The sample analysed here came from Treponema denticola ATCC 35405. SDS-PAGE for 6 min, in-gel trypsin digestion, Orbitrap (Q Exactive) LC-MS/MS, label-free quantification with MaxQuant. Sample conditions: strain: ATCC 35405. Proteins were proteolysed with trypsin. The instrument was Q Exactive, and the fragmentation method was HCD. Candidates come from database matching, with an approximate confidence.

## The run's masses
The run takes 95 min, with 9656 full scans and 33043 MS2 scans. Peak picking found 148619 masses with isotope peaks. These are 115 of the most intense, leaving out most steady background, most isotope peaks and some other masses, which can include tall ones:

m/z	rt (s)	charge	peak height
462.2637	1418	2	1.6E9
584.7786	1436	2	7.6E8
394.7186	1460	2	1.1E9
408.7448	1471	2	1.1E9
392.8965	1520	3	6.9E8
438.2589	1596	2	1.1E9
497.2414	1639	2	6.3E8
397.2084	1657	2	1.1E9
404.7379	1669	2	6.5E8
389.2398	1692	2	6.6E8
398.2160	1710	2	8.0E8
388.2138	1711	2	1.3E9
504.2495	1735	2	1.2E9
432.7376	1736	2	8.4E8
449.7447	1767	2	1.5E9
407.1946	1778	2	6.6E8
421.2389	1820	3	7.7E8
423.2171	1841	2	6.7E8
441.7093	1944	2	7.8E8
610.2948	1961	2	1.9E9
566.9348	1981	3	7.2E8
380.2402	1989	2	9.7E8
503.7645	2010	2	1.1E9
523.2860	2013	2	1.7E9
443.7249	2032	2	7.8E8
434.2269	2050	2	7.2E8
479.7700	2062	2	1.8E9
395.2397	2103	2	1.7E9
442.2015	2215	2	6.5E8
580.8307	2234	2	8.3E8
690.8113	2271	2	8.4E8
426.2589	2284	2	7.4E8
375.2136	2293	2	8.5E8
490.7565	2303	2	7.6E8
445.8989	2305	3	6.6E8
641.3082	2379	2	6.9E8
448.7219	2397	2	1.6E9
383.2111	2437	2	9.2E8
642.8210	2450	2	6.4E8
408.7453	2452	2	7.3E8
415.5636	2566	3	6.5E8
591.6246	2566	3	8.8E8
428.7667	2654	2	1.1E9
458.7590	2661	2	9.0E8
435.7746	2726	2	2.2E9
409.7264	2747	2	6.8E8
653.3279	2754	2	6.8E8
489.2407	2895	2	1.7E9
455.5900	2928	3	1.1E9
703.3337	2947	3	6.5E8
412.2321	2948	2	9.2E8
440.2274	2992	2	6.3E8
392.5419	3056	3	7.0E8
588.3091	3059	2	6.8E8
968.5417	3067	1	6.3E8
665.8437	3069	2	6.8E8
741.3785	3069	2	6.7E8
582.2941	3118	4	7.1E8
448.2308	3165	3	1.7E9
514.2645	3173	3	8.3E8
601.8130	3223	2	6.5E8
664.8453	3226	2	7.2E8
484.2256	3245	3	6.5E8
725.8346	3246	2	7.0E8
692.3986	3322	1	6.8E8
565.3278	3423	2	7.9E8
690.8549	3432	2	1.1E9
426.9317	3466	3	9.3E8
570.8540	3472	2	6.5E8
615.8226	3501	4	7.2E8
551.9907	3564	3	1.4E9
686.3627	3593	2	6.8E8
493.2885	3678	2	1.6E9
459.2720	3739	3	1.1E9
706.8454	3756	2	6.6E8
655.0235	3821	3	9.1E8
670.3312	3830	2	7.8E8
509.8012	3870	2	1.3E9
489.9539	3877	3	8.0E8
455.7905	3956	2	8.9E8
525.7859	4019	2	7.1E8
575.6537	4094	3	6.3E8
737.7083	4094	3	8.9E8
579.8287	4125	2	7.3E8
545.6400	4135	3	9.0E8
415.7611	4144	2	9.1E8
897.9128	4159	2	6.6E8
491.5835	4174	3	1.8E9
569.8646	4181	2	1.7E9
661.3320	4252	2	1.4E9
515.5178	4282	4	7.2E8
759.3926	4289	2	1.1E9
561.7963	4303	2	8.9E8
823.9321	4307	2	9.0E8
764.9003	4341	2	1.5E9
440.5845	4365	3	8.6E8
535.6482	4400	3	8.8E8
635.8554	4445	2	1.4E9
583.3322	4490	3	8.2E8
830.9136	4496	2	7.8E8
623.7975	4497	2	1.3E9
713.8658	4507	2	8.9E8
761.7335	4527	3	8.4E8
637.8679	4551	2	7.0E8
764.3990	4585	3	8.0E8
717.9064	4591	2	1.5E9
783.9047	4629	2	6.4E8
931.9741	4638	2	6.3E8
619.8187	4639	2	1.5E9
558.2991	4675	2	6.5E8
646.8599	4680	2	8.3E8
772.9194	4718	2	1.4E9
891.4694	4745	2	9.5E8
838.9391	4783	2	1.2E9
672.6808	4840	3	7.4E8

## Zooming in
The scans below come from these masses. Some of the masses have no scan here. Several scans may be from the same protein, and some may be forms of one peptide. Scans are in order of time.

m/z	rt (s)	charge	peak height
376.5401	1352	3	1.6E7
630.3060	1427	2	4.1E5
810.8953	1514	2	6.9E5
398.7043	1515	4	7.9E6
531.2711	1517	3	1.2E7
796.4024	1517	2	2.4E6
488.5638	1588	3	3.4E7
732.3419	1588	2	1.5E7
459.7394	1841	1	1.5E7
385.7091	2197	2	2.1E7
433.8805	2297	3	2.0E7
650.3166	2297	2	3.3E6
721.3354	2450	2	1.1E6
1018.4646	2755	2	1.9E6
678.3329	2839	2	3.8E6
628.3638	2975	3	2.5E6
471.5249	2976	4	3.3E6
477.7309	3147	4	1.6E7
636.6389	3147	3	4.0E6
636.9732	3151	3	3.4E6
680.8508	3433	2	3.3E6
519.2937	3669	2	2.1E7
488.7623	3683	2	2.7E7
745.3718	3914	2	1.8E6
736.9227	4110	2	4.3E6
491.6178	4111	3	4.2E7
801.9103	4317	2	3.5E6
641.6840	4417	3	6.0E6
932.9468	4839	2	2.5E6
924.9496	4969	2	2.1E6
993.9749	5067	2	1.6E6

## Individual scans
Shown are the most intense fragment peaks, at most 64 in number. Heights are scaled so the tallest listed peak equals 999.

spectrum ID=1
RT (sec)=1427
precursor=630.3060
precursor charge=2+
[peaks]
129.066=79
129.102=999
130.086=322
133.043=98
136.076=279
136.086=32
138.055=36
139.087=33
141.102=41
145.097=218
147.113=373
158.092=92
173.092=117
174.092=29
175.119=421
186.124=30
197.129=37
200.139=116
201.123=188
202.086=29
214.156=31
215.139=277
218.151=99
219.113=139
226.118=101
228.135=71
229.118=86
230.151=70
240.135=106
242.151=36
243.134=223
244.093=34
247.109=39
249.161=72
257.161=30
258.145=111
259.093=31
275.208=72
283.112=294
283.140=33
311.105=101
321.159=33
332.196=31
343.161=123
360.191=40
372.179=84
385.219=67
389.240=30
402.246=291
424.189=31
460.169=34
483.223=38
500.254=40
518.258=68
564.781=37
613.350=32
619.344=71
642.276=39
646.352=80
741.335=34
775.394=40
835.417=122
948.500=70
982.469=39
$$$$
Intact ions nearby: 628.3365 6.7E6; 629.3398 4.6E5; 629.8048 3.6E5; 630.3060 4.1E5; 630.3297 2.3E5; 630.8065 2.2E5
Fragment ions:
- 147.113: y1
- 275.208: y2
- 619.344: y5
- 835.417: y7
- 948.500: y8
- 311.105: b2
- 424.189: b3
- 129.102: y1-18
- 130.086: y1-17
- 247.109: b2-64
- 360.191: b3-64
- 283.112: a2
- 460.169: int TDNE
- 136.076: Imm-Y
Peptide call: M[Oxidation]YITDNETKK isolated at M+1 [99%]
Source protein: GTPase HflX (hflX, Q73J26)

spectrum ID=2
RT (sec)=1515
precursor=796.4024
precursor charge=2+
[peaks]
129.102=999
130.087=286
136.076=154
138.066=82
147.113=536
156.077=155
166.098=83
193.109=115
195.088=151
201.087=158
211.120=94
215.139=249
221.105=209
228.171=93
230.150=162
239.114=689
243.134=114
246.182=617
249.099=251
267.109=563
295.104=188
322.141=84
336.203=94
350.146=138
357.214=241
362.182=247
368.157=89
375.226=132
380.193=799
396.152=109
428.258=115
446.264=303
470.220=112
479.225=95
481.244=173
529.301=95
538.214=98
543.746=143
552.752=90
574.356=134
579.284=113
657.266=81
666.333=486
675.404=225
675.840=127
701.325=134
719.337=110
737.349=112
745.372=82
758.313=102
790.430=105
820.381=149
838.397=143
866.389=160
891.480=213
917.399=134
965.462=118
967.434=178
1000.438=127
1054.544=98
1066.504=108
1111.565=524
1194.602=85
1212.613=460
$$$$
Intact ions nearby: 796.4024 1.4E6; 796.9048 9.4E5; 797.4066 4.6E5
Fragment ions:
- 147.113: y1
- 246.182: y2
- 375.226: y3
- 446.264: y4
- 574.356: y5
- 675.404: y6
- 790.430: y7
- 891.480: y8
- 1054.544: y9
- 1111.565: y10
- 1212.613: y11
- 243.134: b2
- 380.193: b3
- 481.244: b4
- 701.325: b6
- 917.399: b8
- 129.102: y1-18
- 130.087: y1-17
- 228.171: y2-18
- 357.214: y3-18
- 1194.602: y11-18
- 666.333: y12-18^2
- 362.182: b3-18
- 1000.438: b9-18
- 215.139: a2
- 201.087: int AE
- 211.120: int HT-28
- 221.105: int HT-18
- 230.150: int TK
- 239.114: int HT
- 249.099: int EH-18
- 267.109: int EH
- 322.141: int TGY
- 350.146: int EHT-18
- 368.157: int EHT
- 136.076: Imm-Y
Peptide call: IEHTGYTDTKAEVK [99%]
Source protein: DUF4139 domain-containing protein (TDE_1089, Q73NR3)

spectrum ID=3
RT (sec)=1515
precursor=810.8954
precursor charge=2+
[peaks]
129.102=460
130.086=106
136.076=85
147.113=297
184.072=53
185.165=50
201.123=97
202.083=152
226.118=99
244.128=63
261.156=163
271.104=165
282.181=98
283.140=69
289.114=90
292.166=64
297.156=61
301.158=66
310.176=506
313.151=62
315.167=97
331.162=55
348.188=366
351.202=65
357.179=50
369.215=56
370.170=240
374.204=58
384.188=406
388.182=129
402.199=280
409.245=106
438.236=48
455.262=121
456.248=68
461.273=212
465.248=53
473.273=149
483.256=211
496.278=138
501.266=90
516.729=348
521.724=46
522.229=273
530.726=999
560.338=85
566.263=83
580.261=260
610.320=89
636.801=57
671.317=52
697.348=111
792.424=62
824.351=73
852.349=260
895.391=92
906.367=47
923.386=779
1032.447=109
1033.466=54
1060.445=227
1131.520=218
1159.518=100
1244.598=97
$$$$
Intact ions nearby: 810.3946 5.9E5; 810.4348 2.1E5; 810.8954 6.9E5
Fragment ions:
- 147.113: y1
- 261.156: y2
- 348.188: y3
- 461.273: y4
- 560.338: y5
- 522.229: b4
- 852.349: b7
- 923.386: b8
- 1060.445: b9
- 530.726: b9^2
- 1159.518: b10
- 580.261: b10^2
- 636.801: b11^2
- 129.102: y1-18
- 130.086: y1-17
- 244.128: y2-17
- 331.162: y3-17
- 906.367: b8-17
- 521.724: b9-18^2
- 671.317: b12-18^2
- 824.351: a7
- 895.391: a8
- 1032.447: a9
- 1131.520: a10
- 184.072: int NS-18
- 201.123: int IS
- 202.083: int NS
- 297.156: int ISN-18
- 315.167: int ISN
- 136.076: Imm-Y
Peptide call: RYSDNSEAHVISNK isolated at M+1 [99%]
Source protein: DUF4139 domain-containing protein (TDE_1089, Q73NR3)

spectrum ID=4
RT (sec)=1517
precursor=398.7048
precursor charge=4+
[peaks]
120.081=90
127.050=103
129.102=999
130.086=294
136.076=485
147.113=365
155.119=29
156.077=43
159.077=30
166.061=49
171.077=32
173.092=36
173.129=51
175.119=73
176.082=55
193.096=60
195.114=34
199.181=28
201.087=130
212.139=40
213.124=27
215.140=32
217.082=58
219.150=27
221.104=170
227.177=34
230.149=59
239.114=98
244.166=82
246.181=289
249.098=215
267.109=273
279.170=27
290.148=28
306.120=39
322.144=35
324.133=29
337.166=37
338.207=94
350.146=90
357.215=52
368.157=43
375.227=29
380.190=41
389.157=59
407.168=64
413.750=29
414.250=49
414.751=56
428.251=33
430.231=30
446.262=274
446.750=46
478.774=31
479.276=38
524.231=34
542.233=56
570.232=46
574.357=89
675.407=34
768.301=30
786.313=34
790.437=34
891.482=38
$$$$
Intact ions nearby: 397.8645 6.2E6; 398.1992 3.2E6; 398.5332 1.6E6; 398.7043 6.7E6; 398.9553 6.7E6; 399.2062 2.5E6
Same neutral mass as scan 2, at another charge and at about the same time. The peaks in common include that scan's y1, y2, y3, y4, y5, y6, y7 and y8.
Fragment ions:
- 147.113: y1
- 246.181: y2
- 375.227: y3
- 446.262: y4
- 574.357: y5
- 675.407: y6
- 338.207: y6^2
- 790.437: y7
- 891.482: y8
- 380.190: b3
- 129.102: y1-18
- 130.086: y1-17
- 357.215: y3-18
- 428.251: y4-18
- 279.170: y5-17^2
- 215.140: a2
- 350.146: int EHT-18
- 368.157: int EHT
- 430.231: int TKAE
- 136.076: Imm-Y
Peptide call: IEHTGYTDTKAEVK [99%]
Source protein: DUF4139 domain-containing protein (TDE_1089, Q73NR3)

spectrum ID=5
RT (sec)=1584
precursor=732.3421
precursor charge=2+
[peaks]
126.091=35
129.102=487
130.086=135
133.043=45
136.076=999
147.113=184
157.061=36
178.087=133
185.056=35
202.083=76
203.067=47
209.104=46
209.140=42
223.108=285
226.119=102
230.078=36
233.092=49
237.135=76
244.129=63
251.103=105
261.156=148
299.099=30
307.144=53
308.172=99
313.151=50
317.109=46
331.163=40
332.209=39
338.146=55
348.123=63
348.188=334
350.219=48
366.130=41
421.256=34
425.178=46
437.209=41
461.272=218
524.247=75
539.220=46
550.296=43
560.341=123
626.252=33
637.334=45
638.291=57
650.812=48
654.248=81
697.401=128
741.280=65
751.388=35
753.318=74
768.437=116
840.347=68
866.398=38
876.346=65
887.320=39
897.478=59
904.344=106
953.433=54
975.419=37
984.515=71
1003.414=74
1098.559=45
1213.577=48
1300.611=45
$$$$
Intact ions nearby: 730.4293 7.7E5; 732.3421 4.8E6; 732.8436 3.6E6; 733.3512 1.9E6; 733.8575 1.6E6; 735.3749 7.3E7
Fragment ions:
- 147.113: y1
- 261.156: y2
- 348.188: y3
- 461.272: y4
- 560.341: y5
- 697.401: y6
- 768.437: y7
- 897.478: y8
- 984.515: y9
- 1098.559: y10
- 1213.577: y11
- 1300.611: y12
- 650.812: y12^2
- 251.103: b2
- 366.130: b3
- 904.344: b8
- 1003.414: b9
- 129.102: y1-18
- 130.086: y1-17
- 244.129: y2-17
- 331.163: y3-17
- 233.092: b2-18
- 348.123: b3-18
- 887.320: b8-17
- 223.108: a2
- 876.346: a8
- 975.419: a9
- 185.056: int SD-18
- 202.083: int NS
- 203.067: int SD
- 209.104: int AH
- 209.140: int HV-28
- 230.078: int DN
- 237.135: int HV
- 299.099: int SDN-18
- 308.172: int AHV
- 317.109: int SDN
- 338.146: int EAH
- 350.219: int HVI
- 421.256: int AHVI
- 425.178: int SEAH
- 136.076: Imm-Y
Peptide call: YSDNSEAHVISNK [99%]
Source protein: DUF4139 domain-containing protein (TDE_1089, Q73NR3)

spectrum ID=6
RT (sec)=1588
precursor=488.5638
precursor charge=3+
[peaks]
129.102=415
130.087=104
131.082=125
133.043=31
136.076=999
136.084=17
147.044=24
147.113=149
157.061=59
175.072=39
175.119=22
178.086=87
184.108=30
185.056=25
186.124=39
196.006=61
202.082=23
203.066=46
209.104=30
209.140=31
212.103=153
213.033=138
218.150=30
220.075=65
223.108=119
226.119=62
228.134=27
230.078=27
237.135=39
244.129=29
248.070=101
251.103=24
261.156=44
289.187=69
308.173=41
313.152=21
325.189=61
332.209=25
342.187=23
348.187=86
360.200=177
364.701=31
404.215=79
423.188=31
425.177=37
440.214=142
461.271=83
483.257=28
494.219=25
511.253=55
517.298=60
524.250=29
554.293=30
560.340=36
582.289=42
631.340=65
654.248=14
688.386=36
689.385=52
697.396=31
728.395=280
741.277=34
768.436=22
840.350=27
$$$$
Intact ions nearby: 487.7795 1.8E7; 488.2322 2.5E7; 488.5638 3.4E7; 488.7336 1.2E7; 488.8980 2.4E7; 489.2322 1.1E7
The same neutral mass as scan 5, in a different charge state and at about the same time. Recurring here: that scan's b2, y1, y2, y3, y4, y5, y6 and y7.
Fragment ions:
- 147.113: y1
- 261.156: y2
- 131.082: y2^2
- 348.187: y3
- 461.271: y4
- 560.340: y5
- 697.396: y6
- 768.436: y7
- 251.103: b2
- 129.102: y1-18
- 130.087: y1-17
- 244.129: y2-17
- 223.108: a2
- 308.173: int AHV
- 425.177: int SEAH
- 136.076: Imm-Y
Peptide call: YSDNSEAHVISNK [99%]
Source protein: DUF4139 domain-containing protein (TDE_1089, Q73NR3)
Probably mixed in: SC[Carbamidomethyl]PNLDAAK, charge 2, m/z 488.23; its peaks: y2 218.150, b2 248.070, y3 289.187, y4 404.215, y5 517.298, y6 631.340, y7 728.395

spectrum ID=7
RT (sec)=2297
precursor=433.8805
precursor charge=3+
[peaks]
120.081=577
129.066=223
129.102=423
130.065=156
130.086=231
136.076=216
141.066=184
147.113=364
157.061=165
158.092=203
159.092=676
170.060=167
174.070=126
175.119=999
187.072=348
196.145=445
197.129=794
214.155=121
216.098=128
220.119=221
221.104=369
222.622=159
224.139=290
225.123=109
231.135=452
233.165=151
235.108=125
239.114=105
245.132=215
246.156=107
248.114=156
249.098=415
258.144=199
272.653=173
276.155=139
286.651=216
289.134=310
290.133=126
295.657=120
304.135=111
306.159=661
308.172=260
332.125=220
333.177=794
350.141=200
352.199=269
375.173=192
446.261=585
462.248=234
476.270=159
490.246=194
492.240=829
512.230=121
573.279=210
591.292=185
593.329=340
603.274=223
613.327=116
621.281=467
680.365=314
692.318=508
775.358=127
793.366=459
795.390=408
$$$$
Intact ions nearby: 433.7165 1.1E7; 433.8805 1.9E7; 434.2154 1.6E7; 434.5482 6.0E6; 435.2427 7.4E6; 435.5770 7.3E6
Fragment ions:
- 175.119: y1
- 306.159: y2
- 492.240: y3
- 621.281: y4
- 692.318: y5
- 793.366: y6
- 158.092: y1-17
- 289.134: y2-17
- 603.274: y4-18
- 775.358: y6-18
- 224.139: b2-18
- 225.123: b2-17
- 352.199: b3-18
- 490.246: b4-17
- 245.132: b4-18^2
- 591.292: b5-17
- 295.657: b5-18^2
- 214.155: a2
- 159.092: Imm-W
Peptide call: QLQHTAEWMR [99%]
Source protein: DUF4139 domain-containing protein (TDE_1089, Q73NR3)

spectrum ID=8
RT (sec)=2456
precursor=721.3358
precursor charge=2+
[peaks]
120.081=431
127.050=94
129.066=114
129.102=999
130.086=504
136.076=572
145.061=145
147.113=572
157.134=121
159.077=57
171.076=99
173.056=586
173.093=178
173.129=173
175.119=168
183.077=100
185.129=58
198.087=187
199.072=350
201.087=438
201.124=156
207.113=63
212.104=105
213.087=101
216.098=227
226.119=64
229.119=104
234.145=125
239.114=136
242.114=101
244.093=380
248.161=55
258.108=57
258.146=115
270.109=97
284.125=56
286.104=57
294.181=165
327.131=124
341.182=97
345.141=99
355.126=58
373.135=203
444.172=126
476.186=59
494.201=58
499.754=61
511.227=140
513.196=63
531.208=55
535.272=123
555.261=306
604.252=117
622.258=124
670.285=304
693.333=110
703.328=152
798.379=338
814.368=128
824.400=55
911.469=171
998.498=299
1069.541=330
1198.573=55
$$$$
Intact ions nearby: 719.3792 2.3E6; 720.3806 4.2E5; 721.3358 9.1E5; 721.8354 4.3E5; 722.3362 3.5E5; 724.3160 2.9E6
Fragment ions:
- 147.113: y1
- 294.181: y2
- 555.261: y4
- 670.285: y5
- 798.379: y6
- 911.469: y7
- 998.498: y8
- 499.754: y8^2
- 1069.541: y9
- 535.272: y9^2
- 1198.573: y10
- 173.056: b2
- 244.093: b3
- 373.135: b4
- 444.172: b5
- 531.208: b6
- 129.102: y1-18
- 130.086: y1-17
- 355.126: b4-18
- 513.196: b6-18
- 145.061: a2
- 216.098: a3
- 345.141: a4
- 129.066: int GA
- 159.077: int AS
- 173.093: int AE-28
- 173.129: int SI-28
- 183.077: int AE-18
- 201.087: int AE
- 201.124: int SI
- 258.108: int GAE
- 120.081: Imm-F
Peptide call: N[Deamidated]GAEASIKDC[Carbamidomethyl]TFK [98%]
Source protein: Right handed beta helix domain-containing protein (TDE_2313, Q73KA6)

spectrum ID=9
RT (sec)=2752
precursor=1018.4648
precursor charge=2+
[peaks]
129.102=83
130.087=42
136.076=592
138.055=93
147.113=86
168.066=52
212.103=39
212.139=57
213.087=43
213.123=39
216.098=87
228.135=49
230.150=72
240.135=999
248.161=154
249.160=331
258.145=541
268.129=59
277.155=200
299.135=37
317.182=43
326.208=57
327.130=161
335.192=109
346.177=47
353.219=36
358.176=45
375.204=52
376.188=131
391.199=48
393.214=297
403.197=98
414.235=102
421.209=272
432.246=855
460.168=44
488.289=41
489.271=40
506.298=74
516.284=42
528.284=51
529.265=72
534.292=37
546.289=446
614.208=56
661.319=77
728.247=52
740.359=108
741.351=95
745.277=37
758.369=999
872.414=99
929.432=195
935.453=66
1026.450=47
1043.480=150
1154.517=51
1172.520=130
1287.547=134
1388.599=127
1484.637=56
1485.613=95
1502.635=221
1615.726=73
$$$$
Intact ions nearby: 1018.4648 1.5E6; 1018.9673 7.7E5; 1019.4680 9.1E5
Fragment ions:
- 147.113: y1
- 248.161: y2
- 335.192: y3
- 432.246: y4
- 546.289: y5
- 661.319: y6
- 758.369: y7
- 872.414: y8
- 929.432: y9
- 1043.480: y10
- 1172.520: y11
- 1287.547: y12
- 1388.599: y13
- 1502.635: y14
- 1615.726: y15
- 258.145: b3
- 421.209: b4
- 534.292: b5
- 129.102: y1-18
- 130.087: y1-17
- 317.182: y3-18
- 414.235: y4-18
- 529.265: y5-17
- 740.359: y7-18
- 1026.450: y10-17
- 1154.517: y11-18
- 1484.637: y14-18
- 1485.613: y14-17
- 240.135: b3-18
- 403.197: b4-18
- 516.284: b5-18
- 230.150: a3
- 393.214: a4
- 506.298: a5
- 212.103: int NP
- 213.087: int PD
- 216.098: int NT
- 228.135: int IN
- 249.160: int LY-28
- 277.155: int LY
- 299.135: int NPS
- 327.130: int NPD
- 391.199: int YIN
- 460.168: int NTDE
- 136.076: Imm-Y
Peptide call: GSLYINTDENGNPDNPSTK [99%]
Source protein: Right handed beta helix domain-containing protein (TDE_2313, Q73KA6)

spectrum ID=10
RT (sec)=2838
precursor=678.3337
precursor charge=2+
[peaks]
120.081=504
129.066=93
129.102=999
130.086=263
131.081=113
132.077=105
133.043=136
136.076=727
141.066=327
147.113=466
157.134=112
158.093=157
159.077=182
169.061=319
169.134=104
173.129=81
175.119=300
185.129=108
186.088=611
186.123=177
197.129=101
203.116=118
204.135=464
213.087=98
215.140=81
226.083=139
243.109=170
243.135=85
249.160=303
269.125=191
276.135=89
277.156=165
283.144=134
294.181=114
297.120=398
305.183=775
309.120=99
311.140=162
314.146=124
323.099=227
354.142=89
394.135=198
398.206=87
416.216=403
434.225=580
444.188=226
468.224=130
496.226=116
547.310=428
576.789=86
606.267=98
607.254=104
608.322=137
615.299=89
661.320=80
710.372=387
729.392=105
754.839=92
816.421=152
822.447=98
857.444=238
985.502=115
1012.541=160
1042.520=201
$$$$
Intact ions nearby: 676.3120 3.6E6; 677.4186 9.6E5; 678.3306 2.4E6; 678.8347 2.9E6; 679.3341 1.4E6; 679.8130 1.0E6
Fragment ions:
- 147.113: y1
- 204.135: y2
- 305.183: y3
- 434.225: y4
- 547.310: y5
- 710.372: y6
- 857.444: y7
- 985.502: y9
- 1042.520: y10
- 186.088: b2
- 314.146: b3
- 129.102: y1-18
- 130.086: y1-17
- 186.123: y2-18
- 416.216: y4-18
- 576.789: y11-18^2
- 169.061: b2-17
- 297.120: b3-17
- 354.142: b4-17
- 158.093: a2
- 129.066: int GA
- 131.081: int TG-28
- 141.066: int TG-18
- 159.077: int TG
- 215.140: int IE-28
- 243.109: int NQ
- 243.135: int IE
- 249.160: int YI-28
- 276.135: int GAF
- 277.156: int YI
- 283.144: int FY-28
- 311.140: int FY
- 120.081: Imm-F
- 136.076: Imm-Y
Peptide call: ANQGGAFYIETGK [99%]
Source protein: Right handed beta helix domain-containing protein (TDE_2313, Q73KA6)

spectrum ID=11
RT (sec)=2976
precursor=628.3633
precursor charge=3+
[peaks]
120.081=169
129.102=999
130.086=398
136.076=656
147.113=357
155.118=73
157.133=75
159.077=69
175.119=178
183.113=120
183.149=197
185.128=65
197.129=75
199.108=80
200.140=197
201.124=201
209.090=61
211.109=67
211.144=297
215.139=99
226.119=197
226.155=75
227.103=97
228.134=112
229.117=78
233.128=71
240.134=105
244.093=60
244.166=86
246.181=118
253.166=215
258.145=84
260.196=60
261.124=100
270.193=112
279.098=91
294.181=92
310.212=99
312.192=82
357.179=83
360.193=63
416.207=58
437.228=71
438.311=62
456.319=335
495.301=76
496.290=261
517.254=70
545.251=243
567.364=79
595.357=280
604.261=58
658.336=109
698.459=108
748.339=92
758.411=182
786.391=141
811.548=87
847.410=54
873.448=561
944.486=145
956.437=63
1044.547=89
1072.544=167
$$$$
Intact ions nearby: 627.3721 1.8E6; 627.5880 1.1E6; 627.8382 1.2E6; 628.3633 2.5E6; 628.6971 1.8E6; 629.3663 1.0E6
Fragment ions:
- 147.113: y1
- 246.181: y2
- 456.319: y4
- 698.459: y6
- 811.548: y7
- 270.193: b2
- 496.290: b4
- 595.357: b5
- 873.448: b7
- 437.228: b7^2
- 944.486: b8
- 1072.544: b9
- 129.102: y1-18
- 130.086: y1-17
- 438.311: y4-18
- 253.166: b2-17
- 175.119: b3-18^2
- 240.134: b4-17^2
- 567.364: a5
- 1044.547: a9
- 183.149: int PL-28
- 199.108: int PE-28
- 200.140: int IN-28
- 201.124: int EV-28
- 211.109: int EV-18
- 211.144: int PL
- 226.155: int KP
- 227.103: int PE
- 228.134: int IN
- 229.117: int EV
- 279.098: int YD
- 310.212: int PLV
- 604.261: int PEVYD
- 136.076: Imm-Y
Peptide call: IRPEVYDAQINKPLVK [99%]
Source protein: Right handed beta helix domain-containing protein (TDE_2313, Q73KA6)

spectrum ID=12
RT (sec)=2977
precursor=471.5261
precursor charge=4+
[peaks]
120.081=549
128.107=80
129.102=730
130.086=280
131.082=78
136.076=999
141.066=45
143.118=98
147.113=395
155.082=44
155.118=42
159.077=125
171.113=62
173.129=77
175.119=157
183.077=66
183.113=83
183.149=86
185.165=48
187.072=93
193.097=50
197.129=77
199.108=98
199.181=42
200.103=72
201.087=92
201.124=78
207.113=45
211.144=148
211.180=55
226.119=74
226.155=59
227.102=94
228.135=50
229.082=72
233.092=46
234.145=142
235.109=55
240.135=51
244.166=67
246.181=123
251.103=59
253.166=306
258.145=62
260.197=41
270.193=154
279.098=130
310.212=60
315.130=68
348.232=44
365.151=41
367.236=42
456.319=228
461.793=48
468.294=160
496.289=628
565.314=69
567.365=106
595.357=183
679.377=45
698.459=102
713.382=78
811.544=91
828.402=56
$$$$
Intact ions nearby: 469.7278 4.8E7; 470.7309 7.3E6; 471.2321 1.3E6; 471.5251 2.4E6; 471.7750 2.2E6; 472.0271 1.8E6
Same neutral mass as scan 11, in a different charge state and at about the same time. Recurring here: that scan's b2, b4, b5, y1, y2, y4, y6 and y7.
Fragment ions:
- 147.113: y1
- 246.181: y2
- 456.319: y4
- 698.459: y6
- 811.544: y7
- 270.193: b2
- 496.289: b4
- 595.357: b5
- 129.102: y1-18
- 130.086: y1-17
- 461.793: y8-17^2
- 253.166: b2-17
- 175.119: b3-18^2
- 240.135: b4-17^2
- 468.294: a4
- 567.365: a5
- 159.077: int DA-28
- 183.149: int PL-28
- 187.072: int DA
- 199.108: int PE-28
- 200.103: int AQ
- 211.144: int PL
- 226.155: int KP
- 227.102: int PE
- 228.135: int IN
- 251.103: int YD-28
- 279.098: int YD
- 310.212: int PLV
- 315.130: int DAQ
- 136.076: Imm-Y
Peptide call: IRPEVYDAQINKPLVK [99%]
Source protein: Right handed beta helix domain-containing protein (TDE_2313, Q73KA6)

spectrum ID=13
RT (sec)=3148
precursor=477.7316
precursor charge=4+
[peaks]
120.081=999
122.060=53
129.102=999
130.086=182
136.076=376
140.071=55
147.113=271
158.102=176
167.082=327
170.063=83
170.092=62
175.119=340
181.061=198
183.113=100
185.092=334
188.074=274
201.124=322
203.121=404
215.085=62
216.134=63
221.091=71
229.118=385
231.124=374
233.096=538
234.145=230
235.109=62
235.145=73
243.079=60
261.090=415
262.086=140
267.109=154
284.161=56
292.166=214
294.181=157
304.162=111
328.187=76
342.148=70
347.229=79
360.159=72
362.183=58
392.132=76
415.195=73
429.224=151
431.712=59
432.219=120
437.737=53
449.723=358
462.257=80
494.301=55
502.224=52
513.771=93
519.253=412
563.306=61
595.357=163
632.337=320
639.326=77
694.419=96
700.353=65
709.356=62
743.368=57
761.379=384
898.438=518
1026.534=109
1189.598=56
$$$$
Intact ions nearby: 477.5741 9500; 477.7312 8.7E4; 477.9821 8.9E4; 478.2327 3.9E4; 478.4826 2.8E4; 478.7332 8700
Fragment ions:
- 175.119: y1
- 304.162: y2
- 432.219: y3
- 519.253: y4
- 632.337: y5
- 761.379: y6
- 898.438: y7
- 449.723: y7^2
- 1026.534: y8
- 513.771: y8^2
- 1189.598: y9
- 709.356: y11^2
- 261.090: b2
- 392.132: b3
- 415.195: y3-17
- 502.224: y4-17
- 743.368: y6-18
- 700.353: y11-18^2
- 243.079: b2-18
- 233.096: a2
- 328.187: int VEV
- 342.148: int EMV-18
- 360.159: int EMV
- 429.224: int YKH
- 136.076: Imm-Y
Peptide call: MEMVEVYKHELSQER [99%]
Source protein: DUF4139 domain-containing protein (TDE_1089, Q73NR3)

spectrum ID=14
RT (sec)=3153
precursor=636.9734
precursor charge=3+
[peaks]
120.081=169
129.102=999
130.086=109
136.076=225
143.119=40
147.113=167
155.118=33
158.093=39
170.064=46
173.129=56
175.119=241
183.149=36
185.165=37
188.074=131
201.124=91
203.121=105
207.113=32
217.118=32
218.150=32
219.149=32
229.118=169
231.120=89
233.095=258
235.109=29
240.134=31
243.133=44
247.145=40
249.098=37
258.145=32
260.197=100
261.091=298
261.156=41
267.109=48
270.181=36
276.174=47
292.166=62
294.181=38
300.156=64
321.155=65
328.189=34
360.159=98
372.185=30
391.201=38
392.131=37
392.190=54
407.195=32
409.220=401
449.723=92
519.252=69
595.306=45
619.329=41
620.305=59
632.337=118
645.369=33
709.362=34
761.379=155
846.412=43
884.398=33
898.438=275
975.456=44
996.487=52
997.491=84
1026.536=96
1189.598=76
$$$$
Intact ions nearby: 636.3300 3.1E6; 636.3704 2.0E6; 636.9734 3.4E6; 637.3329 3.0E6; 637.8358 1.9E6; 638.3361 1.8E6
Fragment ions:
- 175.119: y1
- 519.252: y4
- 632.337: y5
- 761.379: y6
- 898.438: y7
- 449.723: y7^2
- 1026.536: y8
- 1189.598: y9
- 595.306: y9^2
- 709.362: y11^2
- 261.091: b2
- 392.131: b3
- 158.093: y1-17
- 372.185: y6-18^2
- 233.095: a2
- 328.189: int VEV
- 360.159: int EMV
- 136.076: Imm-Y
Peptide call: MEMVEVYKHELSQER isolated at M+1 [99%]
Source protein: DUF4139 domain-containing protein (TDE_1089, Q73NR3)

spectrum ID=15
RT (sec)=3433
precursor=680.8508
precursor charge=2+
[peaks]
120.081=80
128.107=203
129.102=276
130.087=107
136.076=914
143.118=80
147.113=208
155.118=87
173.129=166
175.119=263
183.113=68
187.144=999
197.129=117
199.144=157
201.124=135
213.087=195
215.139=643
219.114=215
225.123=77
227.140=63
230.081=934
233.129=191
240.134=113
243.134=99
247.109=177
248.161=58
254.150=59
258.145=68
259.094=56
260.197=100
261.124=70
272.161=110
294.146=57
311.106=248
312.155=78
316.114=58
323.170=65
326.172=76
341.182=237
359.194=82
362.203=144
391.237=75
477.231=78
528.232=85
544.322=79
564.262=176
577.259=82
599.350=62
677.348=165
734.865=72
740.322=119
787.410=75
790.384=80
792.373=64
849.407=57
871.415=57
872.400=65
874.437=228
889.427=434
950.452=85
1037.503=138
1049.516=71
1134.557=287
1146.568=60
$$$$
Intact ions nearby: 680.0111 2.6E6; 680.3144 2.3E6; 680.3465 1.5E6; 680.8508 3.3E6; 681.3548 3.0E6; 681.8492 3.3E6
Fragment ions:
- 147.113: y1
- 248.161: y2
- 362.203: y3
- 477.231: y4
- 564.262: y5
- 677.348: y6
- 792.373: y7
- 889.427: y8
- 1146.568: y11
- 215.139: b2
- 272.161: b3
- 359.194: b4
- 129.102: y1-18
- 130.087: y1-17
- 871.415: y8-18
- 872.400: y8-17
- 197.129: b2-18
- 254.150: b3-18
- 341.182: b4-18
- 187.144: a2
- 240.134: int LGS-18
- 258.145: int LGS
- 326.172: int IPD
- 528.232: int PDISD
Peptide call: TLGSIPDISDNTK [99%]
Source protein: Right handed beta helix domain-containing protein (TDE_2313, Q73KA6)

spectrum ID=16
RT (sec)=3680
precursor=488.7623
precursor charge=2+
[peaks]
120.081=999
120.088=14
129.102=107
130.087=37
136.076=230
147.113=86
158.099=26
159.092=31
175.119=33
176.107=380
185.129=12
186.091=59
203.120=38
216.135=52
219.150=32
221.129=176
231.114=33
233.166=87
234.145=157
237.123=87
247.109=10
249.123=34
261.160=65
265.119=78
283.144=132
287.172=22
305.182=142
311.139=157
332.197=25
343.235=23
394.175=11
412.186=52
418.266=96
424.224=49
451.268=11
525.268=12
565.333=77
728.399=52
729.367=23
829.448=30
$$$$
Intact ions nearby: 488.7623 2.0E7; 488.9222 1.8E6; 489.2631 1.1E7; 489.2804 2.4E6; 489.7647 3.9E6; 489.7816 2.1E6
Fragment ions:
- 147.113: y1
- 234.145: y2
- 305.182: y3
- 418.266: y4
- 565.333: y5
- 728.399: y6
- 829.448: y7
- 249.123: b2
- 412.186: b3
- 129.102: y1-18
- 130.087: y1-17
- 216.135: y2-18
- 287.172: y3-18
- 231.114: b2-18
- 394.175: b3-18
- 221.129: a2
- 185.129: int LA
- 233.166: int FL-28
- 237.123: int TY-28
- 247.109: int TY-18
- 261.160: int FL
- 265.119: int TY
- 283.144: int YF-28
- 311.139: int YF
- 332.197: int FLA
- 424.224: int YFL
- 525.268: int TYFL
- 120.081: Imm-F
- 136.076: Imm-Y
Peptide call: FTYFLASK [99%]
Source protein: DUF4139 domain-containing protein (TDE_1089, Q73NR3)

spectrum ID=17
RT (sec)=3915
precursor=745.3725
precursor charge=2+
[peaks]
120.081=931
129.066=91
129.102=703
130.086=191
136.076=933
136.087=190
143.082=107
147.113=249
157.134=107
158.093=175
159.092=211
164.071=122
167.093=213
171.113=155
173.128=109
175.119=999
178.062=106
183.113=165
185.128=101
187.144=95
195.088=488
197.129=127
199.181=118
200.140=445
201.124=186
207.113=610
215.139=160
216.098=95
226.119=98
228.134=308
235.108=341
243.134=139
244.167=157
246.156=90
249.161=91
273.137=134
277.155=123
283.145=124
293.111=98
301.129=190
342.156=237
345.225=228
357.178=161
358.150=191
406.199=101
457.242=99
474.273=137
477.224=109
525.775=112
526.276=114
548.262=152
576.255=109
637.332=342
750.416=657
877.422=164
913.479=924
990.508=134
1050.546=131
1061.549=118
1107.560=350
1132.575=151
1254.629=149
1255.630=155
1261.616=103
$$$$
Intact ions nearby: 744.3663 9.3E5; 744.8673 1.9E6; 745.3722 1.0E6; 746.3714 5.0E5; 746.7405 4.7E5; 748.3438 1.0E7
Fragment ions:
- 175.119: y1
- 877.422: y7
- 990.508: y8
- 1061.549: y9
- 1132.575: y10
- 1261.616: y11
- 228.134: b2
- 357.178: b3
- 158.093: y1-17
- 200.140: a2
Peptide call: NLEAALNTC[Carbamidomethyl]VIDR isolated at M+1 [90%]
Source protein: GTPase HflX (hflX, Q73J26)

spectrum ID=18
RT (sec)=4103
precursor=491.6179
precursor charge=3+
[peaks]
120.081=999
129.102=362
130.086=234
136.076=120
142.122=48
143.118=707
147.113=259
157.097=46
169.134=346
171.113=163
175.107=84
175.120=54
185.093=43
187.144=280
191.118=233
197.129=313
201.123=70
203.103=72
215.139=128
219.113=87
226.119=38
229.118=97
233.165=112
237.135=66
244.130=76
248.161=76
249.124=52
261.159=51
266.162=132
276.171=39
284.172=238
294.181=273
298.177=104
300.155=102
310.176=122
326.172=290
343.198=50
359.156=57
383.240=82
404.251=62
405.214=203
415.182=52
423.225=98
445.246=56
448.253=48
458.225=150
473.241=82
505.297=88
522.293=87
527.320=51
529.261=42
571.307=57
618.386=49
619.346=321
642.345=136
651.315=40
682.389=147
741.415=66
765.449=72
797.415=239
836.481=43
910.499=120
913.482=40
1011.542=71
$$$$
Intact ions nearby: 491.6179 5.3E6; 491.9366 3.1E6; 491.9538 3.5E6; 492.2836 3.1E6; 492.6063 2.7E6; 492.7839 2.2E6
Fragment ions:
- 147.113: y1
- 294.181: y2
- 423.225: y3
- 522.293: y4
- 619.346: y5
- 310.176: y5^2
- 343.198: b3
- 458.225: b4
- 571.307: b5
- 642.345: b6
- 741.415: b7
- 129.102: y1-18
- 130.086: y1-17
- 276.171: y2-18
- 405.214: y3-18
- 326.172: b3-17
- 836.481: b8-18
- 300.155: int DIA
- 359.156: int DKD
- 473.241: int PVEF
- 120.081: Imm-F
Peptide call: VDKDIAVIPVEFK [99%]
Source protein: DUF4139 domain-containing protein (TDE_1089, Q73NR3)

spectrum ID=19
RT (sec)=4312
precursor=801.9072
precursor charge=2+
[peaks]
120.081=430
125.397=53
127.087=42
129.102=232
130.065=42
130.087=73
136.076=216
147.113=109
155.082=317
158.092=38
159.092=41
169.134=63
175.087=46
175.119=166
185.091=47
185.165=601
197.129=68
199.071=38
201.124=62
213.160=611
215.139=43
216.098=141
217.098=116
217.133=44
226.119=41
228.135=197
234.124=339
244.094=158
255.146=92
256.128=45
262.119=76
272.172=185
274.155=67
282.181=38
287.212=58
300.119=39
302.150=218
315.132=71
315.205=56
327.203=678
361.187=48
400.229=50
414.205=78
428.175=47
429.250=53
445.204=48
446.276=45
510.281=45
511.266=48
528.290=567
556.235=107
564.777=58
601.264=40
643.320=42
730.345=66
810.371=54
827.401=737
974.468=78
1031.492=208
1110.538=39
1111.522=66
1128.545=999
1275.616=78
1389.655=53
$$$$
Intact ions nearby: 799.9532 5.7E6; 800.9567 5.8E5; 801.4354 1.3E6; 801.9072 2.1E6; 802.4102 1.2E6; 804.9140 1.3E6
Fragment ions:
- 175.119: y1
- 272.172: y2
- 400.229: y3
- 528.290: y4
- 643.320: y5
- 730.345: y6
- 827.401: y7
- 414.205: y7^2
- 974.468: y8
- 1031.492: y9
- 1128.545: y10
- 564.777: y10^2
- 1275.616: y11
- 1389.655: y12
- 213.160: b2
- 327.203: b3
- 158.092: y1-17
- 255.146: y2-17
- 510.281: y4-18
- 511.266: y4-17
- 810.371: y7-17
- 1110.538: y10-18
- 1111.522: y10-17
- 185.165: a2
- 127.087: int PG-28
- 155.082: int PG
- 185.091: int PS
- 216.098: int DQ-28
- 226.119: int QP
- 228.135: int IN
- 234.124: int NF-28
- 244.094: int DQ
- 262.119: int NF
- 300.119: int PSD
- 302.150: int FPG
- 428.175: int PSDQ
- 556.235: int PSDQQ
- 601.264: int PGFPSD
- 120.081: Imm-F
Peptide call: VINFPGFPSDQQPR isolated at M+1 [99%]
Source protein: Right handed beta helix domain-containing protein (TDE_2313, Q73KA6)

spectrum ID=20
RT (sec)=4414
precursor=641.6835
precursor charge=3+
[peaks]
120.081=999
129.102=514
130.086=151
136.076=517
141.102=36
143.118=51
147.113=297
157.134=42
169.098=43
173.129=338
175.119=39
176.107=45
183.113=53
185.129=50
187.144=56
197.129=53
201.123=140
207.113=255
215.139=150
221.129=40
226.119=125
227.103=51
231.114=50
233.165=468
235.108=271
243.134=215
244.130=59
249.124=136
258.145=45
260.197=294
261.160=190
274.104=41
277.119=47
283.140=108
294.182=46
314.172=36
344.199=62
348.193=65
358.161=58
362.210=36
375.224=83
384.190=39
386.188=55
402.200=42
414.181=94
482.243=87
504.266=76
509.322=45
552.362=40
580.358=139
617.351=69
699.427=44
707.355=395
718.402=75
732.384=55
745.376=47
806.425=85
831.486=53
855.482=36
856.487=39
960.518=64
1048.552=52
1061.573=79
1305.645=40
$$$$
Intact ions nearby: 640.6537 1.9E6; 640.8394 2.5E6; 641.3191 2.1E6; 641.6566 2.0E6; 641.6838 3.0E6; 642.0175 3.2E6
Fragment ions:
- 147.113: y1
- 260.197: y2
- 375.224: y3
- 504.266: y4
- 617.351: y5
- 718.402: y6
- 831.486: y7
- 960.518: y8
- 1061.573: y9
- 261.160: b2
- 362.210: b3
- 129.102: y1-18
- 130.086: y1-17
- 344.199: b3-18
- 233.165: a2
- 258.145: int VTG
- 274.104: int TGD
- 348.193: int FTV
- 358.161: int LED
- 402.200: int TGDK
- 120.081: Imm-F
Peptide call: IFTVTGDKTELTLEDLK [99%]
Source protein: Right handed beta helix domain-containing protein (TDE_2313, Q73KA6)

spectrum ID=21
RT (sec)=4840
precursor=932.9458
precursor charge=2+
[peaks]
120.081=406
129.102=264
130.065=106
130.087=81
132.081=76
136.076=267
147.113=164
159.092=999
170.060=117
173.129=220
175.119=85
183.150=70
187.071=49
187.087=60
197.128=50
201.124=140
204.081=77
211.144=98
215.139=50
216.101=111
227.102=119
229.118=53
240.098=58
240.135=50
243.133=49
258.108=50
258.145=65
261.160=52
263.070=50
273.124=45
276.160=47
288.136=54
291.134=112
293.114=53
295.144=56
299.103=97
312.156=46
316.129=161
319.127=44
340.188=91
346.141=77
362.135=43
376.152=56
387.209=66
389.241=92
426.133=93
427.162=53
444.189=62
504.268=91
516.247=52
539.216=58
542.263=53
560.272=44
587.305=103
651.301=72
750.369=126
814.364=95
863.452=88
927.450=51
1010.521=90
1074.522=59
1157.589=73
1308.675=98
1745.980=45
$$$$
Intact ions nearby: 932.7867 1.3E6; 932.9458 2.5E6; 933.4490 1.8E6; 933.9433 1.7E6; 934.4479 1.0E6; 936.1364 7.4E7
Fragment ions:
- 147.113: y1
- 276.160: y2
- 389.241: y3
- 504.268: y4
- 651.301: y5
- 814.364: y6
- 927.450: y7
- 1074.522: y8
- 201.124: b2
- 387.209: b3
- 516.247: b4
- 129.102: y1-18
- 130.087: y1-17
- 258.145: y2-18
- 587.305: y5-64
- 750.369: y6-64
- 863.452: y7-64
- 1010.521: y8-64
- 1157.589: y9-64
- 173.129: a2
- 215.139: int LE-28
- 229.118: int DL
- 240.098: int EQ-18
- 243.133: int LE
- 258.108: int EQ
- 261.160: int FL
- 263.070: int M[Oxidation]D
- 288.136: int WE-28
- 295.144: int FF
- 316.129: int WE
- 376.152: int M[Oxidation]DL
- 426.133: int YM[Oxidation]D
- 444.189: int WEQ
- 539.216: int LYM[Oxidation]D
- 120.081: Imm-F
- 136.076: Imm-Y
- 159.092: Imm-W
Peptide call: SLWEQFFLYM[Oxidation]DLEK [99%]
Source protein: DUF4139 domain-containing protein (TDE_1089, Q73NR3)

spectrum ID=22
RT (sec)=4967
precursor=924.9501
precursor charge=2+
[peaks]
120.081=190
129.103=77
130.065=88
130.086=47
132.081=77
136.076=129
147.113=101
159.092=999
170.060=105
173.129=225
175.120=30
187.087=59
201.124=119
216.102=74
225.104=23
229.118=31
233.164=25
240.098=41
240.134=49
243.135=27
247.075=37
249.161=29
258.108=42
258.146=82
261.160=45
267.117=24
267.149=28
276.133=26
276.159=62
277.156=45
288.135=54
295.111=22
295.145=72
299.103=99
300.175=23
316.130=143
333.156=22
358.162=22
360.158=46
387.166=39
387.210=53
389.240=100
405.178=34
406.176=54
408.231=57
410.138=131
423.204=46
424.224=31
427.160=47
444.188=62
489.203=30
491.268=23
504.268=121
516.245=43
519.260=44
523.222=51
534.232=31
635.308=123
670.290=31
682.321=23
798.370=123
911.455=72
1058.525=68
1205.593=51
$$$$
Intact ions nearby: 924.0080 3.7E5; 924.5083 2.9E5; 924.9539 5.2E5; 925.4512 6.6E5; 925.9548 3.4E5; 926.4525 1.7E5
Against scan 21, this peptide measures about 15.99 Da lighter. Shared peaks include scan 21's b2, b4, y1, y2, y3 and y4. Shifted by that mass: scan 21's y5 to 635.308, y6 to 798.370, y7 to 911.455, y8 to 1058.525.
Fragment ions:
- 147.113: y1
- 276.159: y2
- 389.240: y3
- 504.268: y4
- 635.308: y5
- 798.370: y6
- 911.455: y7
- 1058.525: y8
- 1205.593: y9
- 201.124: b2
- 516.245: b4
- 129.103: y1-18
- 130.086: y1-17
- 258.146: y2-18
- 173.129: a2
- 229.118: int DL
- 233.164: int FL-28
- 240.098: int EQ-18
- 243.135: int LE
- 247.075: int MD
- 249.161: int LY-28
- 258.108: int EQ
- 261.160: int FL
- 267.117: int YM-28
- 267.149: int FF-28
- 276.133: int QF
- 277.156: int LY
- 288.135: int WE-28
- 295.111: int YM
- 295.145: int FF
- 316.130: int WE
- 358.162: int DLE
- 360.158: int MDL
- 387.166: int EQF-18
- 405.178: int EQF
- 408.231: int FFL
- 410.138: int YMD
- 423.204: int QFF
- 424.224: int FLY
- 444.188: int WEQ
- 489.203: int MDLE
- 523.222: int LYMD
- 120.081: Imm-F
- 136.076: Imm-Y
- 159.092: Imm-W
Peptide call: SLWEQFFLYMDLEK [99%]
Source protein: DUF4139 domain-containing protein (TDE_1089, Q73NR3)

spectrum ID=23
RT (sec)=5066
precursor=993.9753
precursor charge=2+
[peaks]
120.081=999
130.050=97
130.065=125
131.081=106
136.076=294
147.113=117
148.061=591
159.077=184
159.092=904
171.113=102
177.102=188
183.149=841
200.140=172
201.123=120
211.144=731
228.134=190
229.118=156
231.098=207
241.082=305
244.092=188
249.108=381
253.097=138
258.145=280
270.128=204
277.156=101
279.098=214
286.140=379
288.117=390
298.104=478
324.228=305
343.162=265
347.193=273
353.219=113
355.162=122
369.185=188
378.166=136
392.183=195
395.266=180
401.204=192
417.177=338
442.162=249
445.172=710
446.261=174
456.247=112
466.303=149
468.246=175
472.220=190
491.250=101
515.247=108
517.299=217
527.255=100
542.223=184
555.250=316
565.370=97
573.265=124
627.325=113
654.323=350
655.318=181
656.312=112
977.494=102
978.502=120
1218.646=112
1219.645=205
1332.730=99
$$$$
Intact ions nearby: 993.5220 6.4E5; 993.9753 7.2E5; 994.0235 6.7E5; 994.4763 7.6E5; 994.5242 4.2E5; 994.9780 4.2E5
Fragment ions:
- 148.061: y1
- 249.108: y2
- 286.140: b3
- 472.220: b4
- 573.265: b5
- 130.050: y1-18
- 231.098: y2-18
- 288.117: y3-18
- 401.204: y4-18
- 515.247: y5-18
- 654.323: b6-18
- 258.145: a3
- 343.162: int VEN
- 378.166: int VYD
- 392.183: int DYI
- 442.162: int YDY
- 456.247: int IVEN
- 491.250: int DYIV
- 136.076: Imm-Y
- 159.092: Imm-W
Peptide call: DGIWTVYDYIVENLGTE [85%]
Source protein: DUF4139 domain-containing protein (TDE_1089, Q73NR3)

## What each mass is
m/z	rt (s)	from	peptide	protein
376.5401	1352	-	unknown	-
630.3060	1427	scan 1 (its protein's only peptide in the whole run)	M[Oxidation]YITDNETKK isolated at M+1	hflX (rests on one peptide)
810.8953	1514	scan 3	RYSDNSEAHVISNK isolated at M+1	DUF4139 domain-containing protein (Q73NR3)
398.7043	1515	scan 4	IEHTGYTDTKAEVK	DUF4139 domain-containing protein (Q73NR3)
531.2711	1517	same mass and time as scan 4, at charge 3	IEHTGYTDTKAEVK	DUF4139 domain-containing protein (Q73NR3)
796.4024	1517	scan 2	IEHTGYTDTKAEVK	DUF4139 domain-containing protein (Q73NR3)
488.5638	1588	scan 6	YSDNSEAHVISNK	DUF4139 domain-containing protein (Q73NR3)
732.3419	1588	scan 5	YSDNSEAHVISNK	DUF4139 domain-containing protein (Q73NR3)
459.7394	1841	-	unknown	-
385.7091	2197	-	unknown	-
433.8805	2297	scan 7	QLQHTAEWMR	DUF4139 domain-containing protein (Q73NR3)
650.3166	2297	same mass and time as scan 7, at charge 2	QLQHTAEWMR	DUF4139 domain-containing protein (Q73NR3)
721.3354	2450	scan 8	N[Deamidated]GAEASIKDC[Carbamidomethyl]TFK	Right handed beta helix domain-containing protein (Q73KA6)
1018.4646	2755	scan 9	GSLYINTDENGNPDNPSTK	Right handed beta helix domain-containing protein (Q73KA6)
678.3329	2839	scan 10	ANQGGAFYIETGK	Right handed beta helix domain-containing protein (Q73KA6)
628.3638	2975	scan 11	IRPEVYDAQINKPLVK	Right handed beta helix domain-containing protein (Q73KA6)
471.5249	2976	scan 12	IRPEVYDAQINKPLVK	Right handed beta helix domain-containing protein (Q73KA6)
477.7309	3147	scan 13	MEMVEVYKHELSQER	DUF4139 domain-containing protein (Q73NR3)
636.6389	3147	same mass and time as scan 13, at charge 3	MEMVEVYKHELSQER	DUF4139 domain-containing protein (Q73NR3)
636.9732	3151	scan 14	MEMVEVYKHELSQER isolated at M+1	DUF4139 domain-containing protein (Q73NR3)
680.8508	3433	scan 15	TLGSIPDISDNTK	Right handed beta helix domain-containing protein (Q73KA6)
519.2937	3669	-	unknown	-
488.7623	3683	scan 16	FTYFLASK	DUF4139 domain-containing protein (Q73NR3)
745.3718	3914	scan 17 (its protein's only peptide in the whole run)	NLEAALNTC[Carbamidomethyl]VIDR isolated at M+1	hflX (rests on one peptide)
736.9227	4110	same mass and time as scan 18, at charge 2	VDKDIAVIPVEFK	DUF4139 domain-containing protein (Q73NR3)
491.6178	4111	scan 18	VDKDIAVIPVEFK	DUF4139 domain-containing protein (Q73NR3)
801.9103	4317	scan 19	VINFPGFPSDQQPR isolated at M+1	Right handed beta helix domain-containing protein (Q73KA6)
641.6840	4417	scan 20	IFTVTGDKTELTLEDLK	Right handed beta helix domain-containing protein (Q73KA6)
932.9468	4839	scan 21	SLWEQFFLYM[Oxidation]DLEK	DUF4139 domain-containing protein (Q73NR3)
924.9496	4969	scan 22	SLWEQFFLYMDLEK	DUF4139 domain-containing protein (Q73NR3)
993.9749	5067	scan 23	DGIWTVYDYIVENLGTE	DUF4139 domain-containing protein (Q73NR3)

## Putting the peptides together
- Scans 1 and 17: 2 peptides of GTPase HflX (hflX, Q73J26). These scans cover residues 1-10 and 110-122 of its 391 residues.
- Scans 2, 3, 4, 5, 6, 7, 13, 14, 16, 18, 21, 22 and 23: 9 peptides of DUF4139 domain-containing protein (TDE_1089, Q73NR3). These scans cover residues 88-97, 148-161, 209-222, 243-284 and 300-324 of its 324 residues.
- Scans 8, 9, 10, 11, 12, 15, 19 and 20: 7 peptides of Right handed beta helix domain-containing protein (TDE_2313, Q73KA6). These scans cover residues 95-108, 301-313, 379-395, 501-519, 619-631, 635-647 and 778-793 of its 834 residues.